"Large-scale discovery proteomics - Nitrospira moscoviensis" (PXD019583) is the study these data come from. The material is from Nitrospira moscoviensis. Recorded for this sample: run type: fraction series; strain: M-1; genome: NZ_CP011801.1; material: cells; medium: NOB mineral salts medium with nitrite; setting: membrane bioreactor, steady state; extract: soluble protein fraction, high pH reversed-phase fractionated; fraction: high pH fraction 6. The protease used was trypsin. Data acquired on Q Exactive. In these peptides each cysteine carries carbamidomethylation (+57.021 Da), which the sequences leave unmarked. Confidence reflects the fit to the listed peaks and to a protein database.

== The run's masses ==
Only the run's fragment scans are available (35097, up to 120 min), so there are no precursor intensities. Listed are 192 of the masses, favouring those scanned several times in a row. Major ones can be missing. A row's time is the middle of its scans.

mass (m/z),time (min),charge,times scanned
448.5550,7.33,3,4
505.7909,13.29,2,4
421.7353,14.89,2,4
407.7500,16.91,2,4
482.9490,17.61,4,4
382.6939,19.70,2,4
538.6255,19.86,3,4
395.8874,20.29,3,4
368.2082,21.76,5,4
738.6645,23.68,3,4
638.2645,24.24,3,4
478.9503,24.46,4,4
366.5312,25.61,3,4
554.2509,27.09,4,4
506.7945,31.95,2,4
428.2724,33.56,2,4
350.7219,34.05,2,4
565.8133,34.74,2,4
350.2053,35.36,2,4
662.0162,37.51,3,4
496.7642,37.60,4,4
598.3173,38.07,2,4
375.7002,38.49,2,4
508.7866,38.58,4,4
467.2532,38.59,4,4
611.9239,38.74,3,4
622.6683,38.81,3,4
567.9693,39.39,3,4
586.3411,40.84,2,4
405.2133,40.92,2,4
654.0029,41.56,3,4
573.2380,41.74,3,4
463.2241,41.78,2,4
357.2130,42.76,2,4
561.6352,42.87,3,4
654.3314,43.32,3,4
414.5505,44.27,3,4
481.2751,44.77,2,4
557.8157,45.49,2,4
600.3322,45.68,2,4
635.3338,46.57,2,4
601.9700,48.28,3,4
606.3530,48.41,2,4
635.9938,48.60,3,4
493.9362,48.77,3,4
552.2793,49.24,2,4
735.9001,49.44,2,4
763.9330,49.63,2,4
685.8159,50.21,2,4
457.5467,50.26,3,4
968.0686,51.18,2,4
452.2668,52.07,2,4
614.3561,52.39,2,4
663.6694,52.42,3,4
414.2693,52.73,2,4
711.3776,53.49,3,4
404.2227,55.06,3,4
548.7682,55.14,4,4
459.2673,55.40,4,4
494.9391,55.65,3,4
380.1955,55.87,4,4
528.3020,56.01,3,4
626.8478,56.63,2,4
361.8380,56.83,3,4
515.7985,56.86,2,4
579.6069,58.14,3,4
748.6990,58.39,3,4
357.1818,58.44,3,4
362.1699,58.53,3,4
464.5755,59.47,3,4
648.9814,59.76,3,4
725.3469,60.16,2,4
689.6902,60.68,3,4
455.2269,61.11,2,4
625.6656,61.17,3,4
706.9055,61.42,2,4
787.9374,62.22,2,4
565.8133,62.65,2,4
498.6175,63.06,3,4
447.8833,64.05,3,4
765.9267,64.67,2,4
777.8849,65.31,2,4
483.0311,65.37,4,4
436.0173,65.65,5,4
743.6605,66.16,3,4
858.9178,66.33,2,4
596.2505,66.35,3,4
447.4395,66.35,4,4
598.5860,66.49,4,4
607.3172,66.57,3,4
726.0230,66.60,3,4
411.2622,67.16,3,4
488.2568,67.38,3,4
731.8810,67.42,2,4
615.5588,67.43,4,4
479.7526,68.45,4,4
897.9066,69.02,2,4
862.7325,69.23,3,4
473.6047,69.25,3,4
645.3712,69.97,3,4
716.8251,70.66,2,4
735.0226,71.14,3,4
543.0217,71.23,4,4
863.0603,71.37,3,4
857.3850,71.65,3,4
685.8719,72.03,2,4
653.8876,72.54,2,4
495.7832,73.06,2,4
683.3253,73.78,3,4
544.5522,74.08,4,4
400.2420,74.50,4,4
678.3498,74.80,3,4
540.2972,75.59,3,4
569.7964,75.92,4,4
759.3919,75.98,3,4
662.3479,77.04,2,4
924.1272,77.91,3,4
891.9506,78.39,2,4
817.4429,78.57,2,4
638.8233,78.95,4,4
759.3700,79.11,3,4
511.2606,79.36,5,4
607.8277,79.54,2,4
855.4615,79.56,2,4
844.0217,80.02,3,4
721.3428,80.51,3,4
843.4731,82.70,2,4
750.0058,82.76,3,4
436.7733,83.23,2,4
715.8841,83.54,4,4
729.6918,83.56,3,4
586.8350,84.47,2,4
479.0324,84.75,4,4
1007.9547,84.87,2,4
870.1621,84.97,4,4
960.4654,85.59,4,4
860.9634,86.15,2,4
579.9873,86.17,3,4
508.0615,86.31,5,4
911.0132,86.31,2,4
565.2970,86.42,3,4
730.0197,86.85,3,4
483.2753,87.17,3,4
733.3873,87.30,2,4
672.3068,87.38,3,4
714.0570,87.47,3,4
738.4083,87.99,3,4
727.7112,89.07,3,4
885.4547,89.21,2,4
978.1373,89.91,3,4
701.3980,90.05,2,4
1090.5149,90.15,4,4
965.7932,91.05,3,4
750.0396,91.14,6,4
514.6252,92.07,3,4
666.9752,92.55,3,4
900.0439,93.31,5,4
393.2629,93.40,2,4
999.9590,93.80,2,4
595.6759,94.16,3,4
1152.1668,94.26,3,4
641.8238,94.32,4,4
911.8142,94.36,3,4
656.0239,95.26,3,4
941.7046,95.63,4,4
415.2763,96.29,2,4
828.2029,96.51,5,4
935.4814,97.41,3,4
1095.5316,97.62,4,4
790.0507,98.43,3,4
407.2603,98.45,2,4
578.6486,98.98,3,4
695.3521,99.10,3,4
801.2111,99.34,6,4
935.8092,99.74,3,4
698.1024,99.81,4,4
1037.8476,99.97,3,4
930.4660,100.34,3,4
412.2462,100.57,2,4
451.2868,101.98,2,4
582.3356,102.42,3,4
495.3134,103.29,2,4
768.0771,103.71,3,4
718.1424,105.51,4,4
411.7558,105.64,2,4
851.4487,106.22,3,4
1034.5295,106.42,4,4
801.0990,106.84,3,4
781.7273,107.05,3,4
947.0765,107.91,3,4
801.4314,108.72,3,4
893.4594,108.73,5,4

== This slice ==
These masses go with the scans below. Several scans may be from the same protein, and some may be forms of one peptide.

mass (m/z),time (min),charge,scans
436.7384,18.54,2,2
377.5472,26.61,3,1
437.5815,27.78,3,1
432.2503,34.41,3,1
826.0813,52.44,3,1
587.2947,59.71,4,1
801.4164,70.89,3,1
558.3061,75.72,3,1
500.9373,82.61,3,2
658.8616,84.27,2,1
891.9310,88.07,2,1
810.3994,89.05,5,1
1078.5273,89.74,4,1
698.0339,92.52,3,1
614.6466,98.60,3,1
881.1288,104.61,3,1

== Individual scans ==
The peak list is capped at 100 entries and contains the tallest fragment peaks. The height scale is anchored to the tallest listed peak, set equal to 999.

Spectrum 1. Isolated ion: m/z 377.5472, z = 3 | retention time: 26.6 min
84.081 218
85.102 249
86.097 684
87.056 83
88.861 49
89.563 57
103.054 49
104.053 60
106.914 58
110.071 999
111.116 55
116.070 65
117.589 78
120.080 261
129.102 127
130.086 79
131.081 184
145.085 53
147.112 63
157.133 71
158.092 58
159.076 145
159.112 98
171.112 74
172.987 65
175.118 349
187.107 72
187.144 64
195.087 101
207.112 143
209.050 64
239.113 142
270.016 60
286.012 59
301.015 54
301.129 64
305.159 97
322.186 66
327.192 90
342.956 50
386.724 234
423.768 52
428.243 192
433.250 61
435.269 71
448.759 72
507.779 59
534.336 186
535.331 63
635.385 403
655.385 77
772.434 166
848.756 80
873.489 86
Peak labels: 86.097 = immonium L/I, 110.071 = immonium H, 120.080 = immonium F, 131.081 = internal SA-CO, 158.092 = y1-NH3+, 159.076 = internal SA, 159.112 = a2+, 175.118 = y1+, 187.107 = b2+, 239.113 = internal TH, 305.159 = y2-NH3+, 322.186 = y2+, 386.724 = y6++, 428.243 = y7-H2O++, 435.269 = y3+, 534.336 = y4+, 635.385 = y5+, 873.489 = y7+
Top candidate: VSATHTVIFR (prob. 99%)
Source protein: Spermidine/putrescine import ATP-binding protein PotA (potA, A0A0K2G9S3)

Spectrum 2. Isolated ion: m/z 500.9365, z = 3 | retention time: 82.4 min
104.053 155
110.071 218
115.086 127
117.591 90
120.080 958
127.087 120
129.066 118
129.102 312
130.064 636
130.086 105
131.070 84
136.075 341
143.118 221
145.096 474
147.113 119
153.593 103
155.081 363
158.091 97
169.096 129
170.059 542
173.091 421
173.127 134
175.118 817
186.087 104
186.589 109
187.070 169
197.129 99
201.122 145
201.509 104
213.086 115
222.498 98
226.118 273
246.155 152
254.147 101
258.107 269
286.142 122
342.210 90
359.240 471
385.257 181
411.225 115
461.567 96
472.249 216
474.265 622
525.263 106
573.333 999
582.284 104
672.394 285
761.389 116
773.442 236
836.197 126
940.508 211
Peak labels: 145.096 = a2+, 155.081 = b2-H2O+, 158.091 = y1-NH3+, 173.091 = b2+, 173.127 = internal TV-CO, 175.118 = y1+, 186.087 = internal GQ, 187.070 = internal AD, 201.122 = internal TV, 226.118 = b3-H2O+, 258.107 = internal AAD, 342.210 = y3-NH3+, 359.240 = y3+, 474.265 = y4+, 525.263 = b6-H2O+, 573.333 = y5+, 582.284 = b7-H2O+, 672.394 = y6+, 773.442 = y7+, 940.508 = y9-H2O+
Top candidate: ATAADLGQTVVDALR (prob. 99%)
Source protein: Phosphopentomutase (NITMOv2_2483, A0A0K2GD63)

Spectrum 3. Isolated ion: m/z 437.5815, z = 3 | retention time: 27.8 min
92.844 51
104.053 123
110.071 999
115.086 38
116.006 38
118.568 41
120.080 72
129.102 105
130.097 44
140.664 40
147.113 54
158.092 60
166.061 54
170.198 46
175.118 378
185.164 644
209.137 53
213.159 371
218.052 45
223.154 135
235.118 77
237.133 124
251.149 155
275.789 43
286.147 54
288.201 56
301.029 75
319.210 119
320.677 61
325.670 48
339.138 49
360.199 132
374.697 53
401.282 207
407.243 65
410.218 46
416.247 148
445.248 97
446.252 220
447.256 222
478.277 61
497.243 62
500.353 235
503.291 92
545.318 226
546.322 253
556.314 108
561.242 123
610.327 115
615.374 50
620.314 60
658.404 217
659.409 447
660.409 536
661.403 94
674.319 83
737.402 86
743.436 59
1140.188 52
Peak labels: 104.053 = immonium M, 110.071 = immonium H, 158.092 = y1-NH3+, 175.118 = y1+, 288.201 = y2+, 319.210 = y5++, 401.282 = y3+, 416.247 = precursor-CH4SO+++, 497.243 = b4-CH4SO+, 500.353 = y4+, 561.242 = b4+, 610.327 = b5-CH4SO+
Top candidate: M[Oxidation]RQELHVLLR (prob. 99%)
Source protein: Spermidine/putrescine import ATP-binding protein PotA (potA, A0A0K2G9S3)

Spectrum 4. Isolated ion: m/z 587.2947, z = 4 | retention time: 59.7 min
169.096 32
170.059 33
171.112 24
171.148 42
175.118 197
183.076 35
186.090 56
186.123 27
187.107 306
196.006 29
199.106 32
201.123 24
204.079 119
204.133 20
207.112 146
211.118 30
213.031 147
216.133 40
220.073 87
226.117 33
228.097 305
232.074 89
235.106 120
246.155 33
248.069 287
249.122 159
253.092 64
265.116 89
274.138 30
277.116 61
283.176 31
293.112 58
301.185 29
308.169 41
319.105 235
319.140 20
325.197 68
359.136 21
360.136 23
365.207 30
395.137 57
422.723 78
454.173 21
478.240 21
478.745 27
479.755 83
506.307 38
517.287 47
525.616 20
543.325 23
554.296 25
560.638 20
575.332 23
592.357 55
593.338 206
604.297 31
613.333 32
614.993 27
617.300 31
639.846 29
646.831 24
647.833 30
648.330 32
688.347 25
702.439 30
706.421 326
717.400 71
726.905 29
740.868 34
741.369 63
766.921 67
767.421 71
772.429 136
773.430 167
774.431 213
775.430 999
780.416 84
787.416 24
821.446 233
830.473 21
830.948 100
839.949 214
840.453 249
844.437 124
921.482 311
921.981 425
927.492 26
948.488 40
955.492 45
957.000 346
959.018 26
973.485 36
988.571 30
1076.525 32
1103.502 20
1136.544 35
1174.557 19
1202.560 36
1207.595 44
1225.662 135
Peak labels: 169.096 = b2-H2O+, 171.112 = internal AV, 175.118 = y1+, 187.107 = b2+, 201.123 = internal IS, 204.079 = internal CA-CO, 207.112 = internal AY-CO, 220.073 = internal SC-CO, 232.074 = internal CA, 235.106 = internal AY, 246.155 = y2+, 248.069 = internal SC, 253.092 = internal HD, 265.116 = internal YE-CO, 274.138 = b3+, 293.112 = internal YE, 308.169 = internal AVH, 319.105 = internal SCA, 325.197 = internal PAR, 395.137 = internal CAY, 479.755 = y8++, 506.307 = y4+, 517.287 = y14+++, 575.332 = y5-H2O+, 592.357 = internal PARPAV, 593.338 = y5+, 613.333 = y11++, 706.421 = y6+, 726.905 = y13++, 766.921 = y14-NH3++, 767.421 = y14-NH3++ isotope, 775.430 = y14++, 821.446 = y7+, 830.948 = y15-H2O++, 839.949 = y15++, 840.453 = y15++ isotope, 921.482 = y16++, 921.981 = y16++ isotope, 948.488 = y17-NH3++, 957.000 = y17++, 1225.662 = y11+
Top candidate: SVSCAYEPARPAVHDISFLAR (prob. 99%)
Source protein: Spermidine/putrescine import ATP-binding protein PotA (potA, A0A0K2G9S3)

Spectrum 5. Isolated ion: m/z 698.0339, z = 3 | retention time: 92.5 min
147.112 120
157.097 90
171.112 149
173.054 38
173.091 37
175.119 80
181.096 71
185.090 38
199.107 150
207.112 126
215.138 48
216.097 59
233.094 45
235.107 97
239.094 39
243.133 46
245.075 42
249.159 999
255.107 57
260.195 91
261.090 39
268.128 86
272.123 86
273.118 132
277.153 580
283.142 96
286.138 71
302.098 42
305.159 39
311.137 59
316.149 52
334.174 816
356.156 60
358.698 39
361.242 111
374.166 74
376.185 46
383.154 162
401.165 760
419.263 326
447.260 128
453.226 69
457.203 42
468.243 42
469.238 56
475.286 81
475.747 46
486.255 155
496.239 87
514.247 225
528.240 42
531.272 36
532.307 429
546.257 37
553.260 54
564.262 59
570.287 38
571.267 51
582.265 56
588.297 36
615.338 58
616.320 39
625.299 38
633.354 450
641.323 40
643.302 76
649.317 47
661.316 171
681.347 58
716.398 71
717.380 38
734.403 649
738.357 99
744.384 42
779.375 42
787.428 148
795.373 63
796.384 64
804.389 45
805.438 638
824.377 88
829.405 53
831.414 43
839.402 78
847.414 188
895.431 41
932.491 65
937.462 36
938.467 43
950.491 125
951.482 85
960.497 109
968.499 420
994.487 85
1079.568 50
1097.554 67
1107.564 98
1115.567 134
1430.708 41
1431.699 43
Peak labels: -
Top candidate: no reliable match

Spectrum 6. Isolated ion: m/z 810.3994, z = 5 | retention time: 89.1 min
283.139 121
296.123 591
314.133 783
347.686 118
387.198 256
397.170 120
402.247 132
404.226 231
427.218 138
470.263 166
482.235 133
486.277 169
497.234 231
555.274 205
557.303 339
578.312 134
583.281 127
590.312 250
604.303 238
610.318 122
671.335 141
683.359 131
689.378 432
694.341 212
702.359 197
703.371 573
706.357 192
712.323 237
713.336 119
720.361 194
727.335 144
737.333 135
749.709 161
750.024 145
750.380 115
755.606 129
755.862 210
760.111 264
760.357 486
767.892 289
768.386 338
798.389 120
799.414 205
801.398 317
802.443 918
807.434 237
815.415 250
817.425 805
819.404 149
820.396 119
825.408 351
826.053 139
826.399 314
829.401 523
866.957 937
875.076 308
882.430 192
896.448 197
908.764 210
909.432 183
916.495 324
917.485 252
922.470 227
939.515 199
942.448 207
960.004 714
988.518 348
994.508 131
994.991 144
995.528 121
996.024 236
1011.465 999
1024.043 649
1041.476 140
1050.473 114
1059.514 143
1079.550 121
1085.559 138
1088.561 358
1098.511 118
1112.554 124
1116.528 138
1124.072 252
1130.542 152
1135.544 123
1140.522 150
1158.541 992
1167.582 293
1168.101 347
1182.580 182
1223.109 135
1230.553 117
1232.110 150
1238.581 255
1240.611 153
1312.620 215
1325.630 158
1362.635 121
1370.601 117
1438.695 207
Peak labels: 283.139 = b6-H2O++, 296.123 = internal PDT-H2O, 314.133 = internal PDT, 347.686 = y6++, 387.198 = y3+, 404.226 = y7++, 427.218 = internal PDTL, 482.235 = b5+, 497.234 = b10-H2O++, 557.303 = y5+, 578.312 = y15+++, 583.281 = b6+, 712.323 = b7+, 727.335 = b14-H2O++, 749.709 = y21+++, 767.892 = y13++, 807.434 = y7+, 817.425 = y14++, 825.408 = b8+, 866.957 = y15++, 882.430 = b9+, 916.495 = y16++, 922.470 = y8+, 960.004 = y17++, 995.528 = y18++, 996.024 = y18++ isotope, 1011.465 = b10+, 1024.043 = y19++, 1079.550 = y20-H2O++, 1088.561 = y20++, 1112.554 = y31+++, 1116.528 = y10-H2O+, 1124.072 = y21++, 1130.542 = a11+, 1140.522 = b11-H2O+, 1158.541 = b11+, 1167.582 = y22++, 1223.109 = y23-H2O++, 1232.110 = y23++, 1370.601 = b13+
Top candidate: SGTVHTELGEFPDTLQ[Deamidated]SAEGASVVVMIRPDDIHAVPDR isolated at M+1 (prob. 45%); alternatively SGTVHTELGEFPDTLQSAEGASVVVMIRPDDIHAVPDR isolated at M+2 (prob. 40%)
Deamidation and a 13C precursor both add about 1 Da.
Source protein: Spermidine/putrescine import ATP-binding protein PotA (potA, A0A0K2G9S3)

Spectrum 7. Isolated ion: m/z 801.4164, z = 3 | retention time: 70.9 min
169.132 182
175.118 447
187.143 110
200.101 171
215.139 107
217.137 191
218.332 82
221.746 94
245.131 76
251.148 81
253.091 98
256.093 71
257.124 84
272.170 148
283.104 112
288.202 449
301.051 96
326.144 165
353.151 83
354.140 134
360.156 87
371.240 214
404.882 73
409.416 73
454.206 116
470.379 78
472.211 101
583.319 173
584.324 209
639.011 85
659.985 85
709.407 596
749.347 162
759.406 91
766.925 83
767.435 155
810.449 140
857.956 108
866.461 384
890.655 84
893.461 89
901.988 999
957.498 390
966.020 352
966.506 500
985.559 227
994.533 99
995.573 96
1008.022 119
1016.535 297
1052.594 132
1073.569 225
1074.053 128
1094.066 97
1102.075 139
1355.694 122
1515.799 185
Peak labels: 175.118 = y1+, 200.101 = b3+, 257.124 = b4+, 288.202 = y2+, 353.151 = b5-H2O+, 354.140 = b5-NH3+, 454.206 = b6-H2O+, 472.211 = b6+, 709.407 = y12++, 749.347 = b15-NH3++, 766.925 = y13++, 857.956 = y15-NH3++, 866.461 = y15++, 893.461 = y16-NH3++, 901.988 = y16++, 957.498 = y17-NH3++, 966.020 = y17++, 985.559 = y9+, 1008.022 = y18-NH3++, 1016.535 = y18++, 1073.569 = y19++, 1102.075 = y20++, 1515.799 = y13-NH3+
Top candidate: AGAGNTQAQADLYRPASSILELR (prob. 99%)
Source protein: Spermidine/putrescine import ATP-binding protein PotA (potA, A0A0K2G9S3)

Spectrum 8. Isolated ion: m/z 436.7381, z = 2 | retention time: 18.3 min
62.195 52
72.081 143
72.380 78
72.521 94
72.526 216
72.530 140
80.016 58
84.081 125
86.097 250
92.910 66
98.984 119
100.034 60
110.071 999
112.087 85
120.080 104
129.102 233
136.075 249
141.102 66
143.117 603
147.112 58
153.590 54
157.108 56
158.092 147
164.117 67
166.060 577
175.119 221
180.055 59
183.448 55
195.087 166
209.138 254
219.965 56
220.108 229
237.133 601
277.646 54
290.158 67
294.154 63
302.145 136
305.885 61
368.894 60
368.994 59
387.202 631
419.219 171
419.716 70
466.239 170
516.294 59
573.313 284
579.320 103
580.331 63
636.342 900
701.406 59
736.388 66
Peak labels: 72.081 = immonium V, 86.097 = immonium L/I, 110.071 = immonium H, 112.087 = immonium R-NH3, 120.080 = immonium F, 157.108 = y1-H2O+, 158.092 = y1-NH3+, 175.119 = y1+, 195.087 = internal HG, 209.138 = a2+, 237.133 = b2+, 294.154 = b3+, 302.145 = y3-NH3+, 387.202 = y7++, 466.239 = y4+, 579.320 = y5+, 636.342 = y6+
Top candidate: VHGLFSGR (prob. 99%)
Source protein: Phosphopentomutase (NITMOv2_2483, A0A0K2GD63)

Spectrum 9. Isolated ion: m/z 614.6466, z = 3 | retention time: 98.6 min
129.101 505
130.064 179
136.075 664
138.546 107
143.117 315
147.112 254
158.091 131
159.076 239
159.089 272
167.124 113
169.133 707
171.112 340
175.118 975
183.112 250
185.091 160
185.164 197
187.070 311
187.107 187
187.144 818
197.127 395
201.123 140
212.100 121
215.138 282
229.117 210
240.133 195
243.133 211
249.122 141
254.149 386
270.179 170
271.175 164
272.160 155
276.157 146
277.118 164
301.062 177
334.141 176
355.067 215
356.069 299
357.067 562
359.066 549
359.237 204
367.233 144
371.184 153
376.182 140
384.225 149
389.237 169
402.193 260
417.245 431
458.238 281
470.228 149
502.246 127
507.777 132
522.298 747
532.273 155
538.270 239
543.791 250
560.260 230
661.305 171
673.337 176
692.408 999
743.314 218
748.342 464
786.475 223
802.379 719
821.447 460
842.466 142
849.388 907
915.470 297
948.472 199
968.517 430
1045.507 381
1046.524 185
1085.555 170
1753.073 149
Peak labels: 136.075 = immonium Y, 158.091 = y1-NH3+, 175.118 = y1+, 187.144 = a2+, 197.127 = b2-H2O+, 215.138 = b2+, 271.175 = y2-NH3+, 359.237 = y3+, 470.228 = b5-H2O+, 522.298 = y4+, 692.408 = y6+, 743.314 = b8-H2O+, 821.447 = y7+, 968.517 = y8+
Top candidate: TLSGEGESLFEGIYALR (prob. 90%)
Source protein: Uncharacterized protein (NITMOv2_2923, A0A0K2GEN4)
Likely interfering peptide: DVHHALEILGLTLPVTSEDLER [z=4] - 417.245 = y3+, 532.273 = y4+, 673.337 = b6+, 748.342 = y6+, 802.379 = b7+, 849.388 = y7+, 1045.507 = y9+

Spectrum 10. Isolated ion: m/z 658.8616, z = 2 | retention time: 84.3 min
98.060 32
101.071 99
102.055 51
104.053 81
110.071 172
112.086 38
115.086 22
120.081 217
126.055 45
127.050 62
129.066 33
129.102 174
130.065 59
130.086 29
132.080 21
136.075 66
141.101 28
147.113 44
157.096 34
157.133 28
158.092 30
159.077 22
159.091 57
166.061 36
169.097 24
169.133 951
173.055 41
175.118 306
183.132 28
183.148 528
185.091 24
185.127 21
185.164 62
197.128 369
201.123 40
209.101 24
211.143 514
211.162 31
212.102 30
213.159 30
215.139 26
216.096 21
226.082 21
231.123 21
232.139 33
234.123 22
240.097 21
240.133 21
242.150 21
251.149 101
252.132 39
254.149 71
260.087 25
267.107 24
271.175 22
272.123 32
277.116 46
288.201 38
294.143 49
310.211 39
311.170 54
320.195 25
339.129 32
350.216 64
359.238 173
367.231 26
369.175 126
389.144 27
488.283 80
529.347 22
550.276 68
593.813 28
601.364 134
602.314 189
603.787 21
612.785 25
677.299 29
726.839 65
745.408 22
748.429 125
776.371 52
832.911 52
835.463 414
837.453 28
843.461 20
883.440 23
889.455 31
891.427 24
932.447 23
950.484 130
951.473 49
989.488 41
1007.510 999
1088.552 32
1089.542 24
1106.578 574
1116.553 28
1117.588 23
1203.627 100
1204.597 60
Peak labels: 102.055 = immonium E, 112.086 = immonium R-NH3, 120.081 = immonium F, 129.102 = internal VG-CO, 157.096 = internal VG, 157.133 = internal AL-CO, 158.092 = y1-NH3+, 169.133 = internal PV-CO, 173.055 = internal GD, 175.118 = y1+, 183.148 = a2+, 185.127 = internal AL, 197.128 = internal PV, 211.143 = b2+, 254.149 = internal PVG, 260.087 = internal GDS, 271.175 = y2-NH3+, 272.123 = internal VGD, 288.201 = y2+, 310.211 = b3+, 359.238 = y3+, 367.231 = b4+, 369.175 = internal PVGD, 488.283 = y4+, 601.364 = y5+, 602.314 = y11++, 748.429 = y6+, 835.463 = y7+, 950.484 = y8+, 1007.510 = y9+, 1089.542 = y10-NH3+, 1106.578 = y10+, 1203.627 = y11+
Top candidate: LPVGDSFLEALR (prob. 99%)
Source protein: Phosphopentomutase (NITMOv2_2483, A0A0K2GD63)

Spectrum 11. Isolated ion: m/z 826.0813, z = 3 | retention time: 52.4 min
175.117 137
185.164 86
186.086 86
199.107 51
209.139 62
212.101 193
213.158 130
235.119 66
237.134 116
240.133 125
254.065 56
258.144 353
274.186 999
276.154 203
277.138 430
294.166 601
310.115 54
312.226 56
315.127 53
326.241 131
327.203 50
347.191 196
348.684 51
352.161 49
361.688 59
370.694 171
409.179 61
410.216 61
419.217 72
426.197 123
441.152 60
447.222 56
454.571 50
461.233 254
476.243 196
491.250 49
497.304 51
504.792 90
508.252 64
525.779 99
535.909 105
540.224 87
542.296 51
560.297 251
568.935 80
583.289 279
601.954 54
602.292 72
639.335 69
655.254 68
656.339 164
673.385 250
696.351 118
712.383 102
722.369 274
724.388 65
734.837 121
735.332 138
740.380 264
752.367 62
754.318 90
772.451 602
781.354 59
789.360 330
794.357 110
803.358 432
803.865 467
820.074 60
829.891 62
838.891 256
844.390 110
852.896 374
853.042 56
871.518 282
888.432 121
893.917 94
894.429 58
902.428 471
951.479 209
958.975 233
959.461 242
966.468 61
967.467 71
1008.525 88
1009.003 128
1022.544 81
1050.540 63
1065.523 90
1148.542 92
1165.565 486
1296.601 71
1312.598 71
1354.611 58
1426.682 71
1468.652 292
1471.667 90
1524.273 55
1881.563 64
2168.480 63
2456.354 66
Peak labels: 185.164 = internal VI-CO, 186.086 = internal NA, 199.107 = internal PT, 209.139 = internal HV-CO, 212.101 = internal PN, 213.158 = internal VI, 237.134 = internal HV, 258.144 = y2-H2O+, 276.154 = y2+, 277.138 = b2-NH3+, 294.166 = b2+, 310.115 = internal GDH, 312.226 = internal VVI, 315.127 = internal NAE, 327.203 = internal IVN, 347.191 = y3+, 352.161 = internal DHV, 361.688 = b6-H2O++, 370.694 = b6++, 409.179 = internal GDHV, 410.216 = b7-H2O++, 419.217 = b7++, 426.197 = internal PNVD, 441.152 = internal MGDH, 447.222 = internal PTFT, 461.233 = y4+, 476.243 = b8++, 504.792 = y9++, 525.779 = b9++, 542.296 = y5-H2O+, 560.297 = y5+, 583.289 = b10++, 639.335 = b5+, 656.339 = y12++, 673.385 = y6+, 712.383 = a6+, 722.369 = b6-H2O+, 734.837 = b13++, 735.332 = b13++ isotope, 740.380 = b6+, 772.451 = y7+, 794.357 = b14-H2O++, 803.358 = b14++, 803.865 = b14++ isotope, 820.074 = precursor-H2O+++, 844.390 = b15-NH3++, 852.896 = b15++, 871.518 = y8+, 893.917 = b16-NH3++, 902.428 = b16++, 951.479 = b8+, 958.975 = b17++, 1022.544 = a9+, 1050.540 = b9+, 1065.523 = b19++, 1148.542 = b10-NH3+, 1165.565 = b10+, 1296.601 = b11+, 1426.682 = y13+, 1468.652 = b13+
Top candidate: HRPTFTPNVDMGDHVVIVNAEK (prob. 99%)
Source protein: Large ribosomal subunit protein uL13 (rplM, A0A0K2GC42)

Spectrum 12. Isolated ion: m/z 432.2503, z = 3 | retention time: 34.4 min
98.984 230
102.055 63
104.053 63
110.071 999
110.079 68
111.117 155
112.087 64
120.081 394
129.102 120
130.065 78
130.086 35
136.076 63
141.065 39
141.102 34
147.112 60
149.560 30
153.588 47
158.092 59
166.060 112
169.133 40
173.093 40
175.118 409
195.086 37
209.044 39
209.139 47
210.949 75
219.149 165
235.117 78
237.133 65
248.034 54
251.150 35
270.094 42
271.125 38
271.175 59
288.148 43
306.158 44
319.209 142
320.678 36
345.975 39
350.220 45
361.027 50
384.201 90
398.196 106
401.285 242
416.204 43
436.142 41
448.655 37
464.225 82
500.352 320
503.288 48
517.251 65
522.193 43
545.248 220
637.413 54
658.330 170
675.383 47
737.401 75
Compared with scan 3, the neutral mass is about 15.99 Da lighter. Shared peaks include scan 3's y1+, y3+, y4+ and y5++. Moved by the same mass: that scan's b4+ to 545.248.
Peak labels: 102.055 = immonium E, 104.053 = immonium M, 110.071 = immonium H, 112.087 = immonium R-NH3, 158.092 = y1-NH3+, 175.118 = y1+, 209.139 = internal HV-CO, 237.133 = internal HV, 251.150 = internal LH, 271.125 = b2-NH3+, 271.175 = y2-NH3+, 288.148 = b2+, 319.209 = y5++, 398.196 = b6++, 401.285 = y3+, 416.204 = b3+, 500.352 = y4+, 517.251 = a4+, 545.248 = b4+, 637.413 = y5+, 658.330 = b5+
Top candidate: MRQELHVLLR (prob. 99%)
Source protein: Spermidine/putrescine import ATP-binding protein PotA (potA, A0A0K2G9S3)

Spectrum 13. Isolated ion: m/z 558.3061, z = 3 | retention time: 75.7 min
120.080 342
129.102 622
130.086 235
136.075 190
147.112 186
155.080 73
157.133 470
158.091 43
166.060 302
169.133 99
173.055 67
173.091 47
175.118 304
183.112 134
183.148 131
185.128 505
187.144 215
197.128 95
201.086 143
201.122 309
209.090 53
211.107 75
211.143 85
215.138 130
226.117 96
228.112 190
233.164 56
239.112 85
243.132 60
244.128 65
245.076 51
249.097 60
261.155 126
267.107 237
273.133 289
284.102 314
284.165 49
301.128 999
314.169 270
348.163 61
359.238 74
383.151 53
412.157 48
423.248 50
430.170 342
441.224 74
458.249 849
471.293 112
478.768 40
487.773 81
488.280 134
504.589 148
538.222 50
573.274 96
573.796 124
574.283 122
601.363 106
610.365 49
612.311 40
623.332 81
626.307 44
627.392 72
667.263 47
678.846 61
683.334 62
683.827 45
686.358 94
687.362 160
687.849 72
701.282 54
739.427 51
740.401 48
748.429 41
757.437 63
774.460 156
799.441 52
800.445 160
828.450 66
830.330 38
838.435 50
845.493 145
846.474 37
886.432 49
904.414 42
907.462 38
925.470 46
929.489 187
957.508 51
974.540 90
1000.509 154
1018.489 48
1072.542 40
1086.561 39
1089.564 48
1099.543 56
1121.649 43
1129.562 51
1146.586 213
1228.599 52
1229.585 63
Relative to scan 10, the neutral mass is about 356.19 Da heavier. The peaks in common include that scan's y1+, y3+, y4+, y5+ and y6+.
Peak labels: 120.080 = immonium F, 158.091 = y1-NH3+, 173.091 = a2+, 175.118 = y1+, 201.086 = b2+, 284.165 = b5++, 359.238 = y3+, 488.280 = y4+, 601.363 = y5+, 748.429 = y6+, 838.435 = b8+, 907.462 = b9-H2O+, 925.470 = b9+, 1072.542 = b10+
Top candidate: AERLPVGDSFLEALR (prob. 90%)
Source protein: Phosphopentomutase (NITMOv2_2483, A0A0K2GD63)
Likely interfering peptide: LAELLDPWR [z=2] - 185.128 = b2+, 314.169 = b3+, 458.249 = y3+, 573.274 = y4+, 686.358 = y5+, 799.441 = y6+

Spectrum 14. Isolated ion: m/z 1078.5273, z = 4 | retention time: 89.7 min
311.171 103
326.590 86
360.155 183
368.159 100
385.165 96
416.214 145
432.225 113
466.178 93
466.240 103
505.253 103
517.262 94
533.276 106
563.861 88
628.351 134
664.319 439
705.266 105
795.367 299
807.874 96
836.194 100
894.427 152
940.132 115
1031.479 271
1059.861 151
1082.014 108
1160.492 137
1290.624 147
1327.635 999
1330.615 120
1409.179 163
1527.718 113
Peak labels: -
Top candidate: no reliable match

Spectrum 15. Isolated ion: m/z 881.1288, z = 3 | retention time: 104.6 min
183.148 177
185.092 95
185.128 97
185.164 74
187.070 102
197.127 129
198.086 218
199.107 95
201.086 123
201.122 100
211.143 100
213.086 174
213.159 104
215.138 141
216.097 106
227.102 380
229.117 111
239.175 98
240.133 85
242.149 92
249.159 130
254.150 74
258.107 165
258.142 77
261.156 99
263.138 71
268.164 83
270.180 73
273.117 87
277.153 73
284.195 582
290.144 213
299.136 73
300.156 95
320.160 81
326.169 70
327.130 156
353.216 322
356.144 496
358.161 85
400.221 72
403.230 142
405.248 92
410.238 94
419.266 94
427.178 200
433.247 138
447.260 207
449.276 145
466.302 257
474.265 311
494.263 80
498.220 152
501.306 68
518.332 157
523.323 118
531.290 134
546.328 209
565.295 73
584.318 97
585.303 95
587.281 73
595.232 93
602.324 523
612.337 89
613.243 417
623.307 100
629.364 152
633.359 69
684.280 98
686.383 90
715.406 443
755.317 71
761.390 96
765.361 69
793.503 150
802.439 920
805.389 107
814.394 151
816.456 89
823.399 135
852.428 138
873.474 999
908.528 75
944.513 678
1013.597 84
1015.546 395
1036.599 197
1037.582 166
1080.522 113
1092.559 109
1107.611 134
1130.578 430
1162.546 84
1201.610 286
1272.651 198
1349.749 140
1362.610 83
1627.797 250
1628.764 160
Peak labels: 183.148 = internal PL-CO, 185.128 = internal AL, 187.070 = internal AD, 199.107 = internal PE-CO, 201.086 = internal EA, 201.122 = internal SL, 211.143 = internal PL, 227.102 = internal PE, 229.117 = internal LD, 240.133 = internal SLG-H2O, 242.149 = internal LQ, 249.159 = internal LY-CO, 258.107 = internal AAD, 258.142 = internal SLG, 263.138 = internal YV, 268.164 = internal LGP, 273.117 = y2-NH3+, 277.153 = internal LY, 284.195 = b3+, 290.144 = y2+, 300.156 = internal ALD, 356.144 = internal PEE, 403.230 = y3+, 419.266 = a4+, 427.178 = internal PEEA, 447.260 = b4+, 474.265 = y4+, 498.220 = internal PEEAA, 518.332 = a5+, 546.328 = b5+, 584.318 = y5-H2O+, 585.303 = y5-NH3+, 602.324 = y5+, 613.243 = internal PEEAAD, 633.359 = b6+, 715.406 = y6+, 802.439 = y7+, 805.389 = y16-H2O++, 814.394 = y16++, 873.474 = y8+, 944.513 = y9+, 1013.597 = b10+, 1015.546 = y10+, 1130.578 = y11+, 1201.610 = y12+, 1272.651 = y13+, 1627.797 = y16+
Top candidate: GLLYVSLGPLPEEAADAAASLQALDR isolated at M+1 (prob. 99%)
Source protein: Phosphopentomutase (NITMOv2_2483, A0A0K2GD63)

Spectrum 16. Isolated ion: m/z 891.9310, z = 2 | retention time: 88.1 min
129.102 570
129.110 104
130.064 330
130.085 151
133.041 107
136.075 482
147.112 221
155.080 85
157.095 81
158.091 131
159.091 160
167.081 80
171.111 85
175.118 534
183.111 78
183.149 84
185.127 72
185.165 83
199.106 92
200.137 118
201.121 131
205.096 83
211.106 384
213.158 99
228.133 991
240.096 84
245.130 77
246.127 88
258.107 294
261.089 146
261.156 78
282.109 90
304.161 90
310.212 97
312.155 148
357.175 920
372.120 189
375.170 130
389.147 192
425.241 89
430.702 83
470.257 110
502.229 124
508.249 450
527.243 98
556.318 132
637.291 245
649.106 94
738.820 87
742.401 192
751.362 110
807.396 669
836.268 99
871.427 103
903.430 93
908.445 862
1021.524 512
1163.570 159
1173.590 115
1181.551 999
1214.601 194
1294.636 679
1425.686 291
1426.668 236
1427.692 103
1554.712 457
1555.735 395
Peak labels: 133.041 = immonium C(cam), 158.091 = y1-NH3+, 171.111 = internal GL, 175.118 = y1+, 200.137 = a2+, 205.096 = internal GF, 211.106 = b2-NH3+, 228.133 = b2+, 240.096 = internal QE-H2O, 245.130 = internal ML, 258.107 = internal QE, 261.089 = internal EM, 304.161 = y2+, 357.175 = b3+, 375.170 = internal CLT, 389.147 = internal QEM, 502.229 = internal QEML, 508.249 = y4+, 637.291 = y5+, 807.396 = y7+, 908.445 = y8+, 1021.524 = y9+, 1181.551 = y10+, 1294.636 = y11+, 1425.686 = y12+, 1554.712 = y13+
Top candidate: VQEMLCLTGLEGFER isolated at M+1 (prob. 99%)
Source protein: Spermidine/putrescine import ATP-binding protein PotA (potA, A0A0K2G9S3)

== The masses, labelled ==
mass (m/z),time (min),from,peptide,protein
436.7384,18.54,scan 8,VHGLFSGR,Phosphopentomutase (A0A0K2GD63)
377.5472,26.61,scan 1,VSATHTVIFR,potA
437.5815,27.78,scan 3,M[Oxidation]RQELHVLLR,potA
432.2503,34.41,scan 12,MRQELHVLLR,potA
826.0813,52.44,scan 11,HRPTFTPNVDMGDHVVIVNAEK,rplM
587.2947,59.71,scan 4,SVSCAYEPARPAVHDISFLAR,potA
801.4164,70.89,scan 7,AGAGNTQAQADLYRPASSILELR,potA
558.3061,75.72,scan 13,AERLPVGDSFLEALR,Phosphopentomutase (A0A0K2GD63)
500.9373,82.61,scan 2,ATAADLGQTVVDALR,Phosphopentomutase (A0A0K2GD63)
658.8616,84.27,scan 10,LPVGDSFLEALR,Phosphopentomutase (A0A0K2GD63)
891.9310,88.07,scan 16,VQEMLCLTGLEGFER isolated at M+1,potA
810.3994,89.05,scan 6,SGTVHTELGEFPDTLQ[Deamidated]SAEGASVVVMIRPDDIHAVPDR isolated at M+1 (uncertain),potA
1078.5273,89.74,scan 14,unknown,-
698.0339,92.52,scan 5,unknown,-
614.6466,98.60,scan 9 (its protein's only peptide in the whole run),TLSGEGESLFEGIYALR,Uncharacterized protein (A0A0K2GEN4) (rests on one peptide)
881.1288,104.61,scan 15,GLLYVSLGPLPEEAADAAASLQALDR isolated at M+1,Phosphopentomutase (A0A0K2GD63)

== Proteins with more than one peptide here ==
- Scans 1, 3, 4, 6, 7, 12 and 16: 6 peptides of Spermidine/putrescine import ATP-binding protein PotA (potA, A0A0K2G9S3). These scans cover residues 11-54, 143-157, 201-210, 275-312 and 360-369 of its 374 residues.
- Scans 2, 8, 10, 13 and 15: 5 peptides of Phosphopentomutase (NITMOv2_2483, A0A0K2GD63). These scans cover residues 237-244, 272-297 and 353-382 of its 384 residues.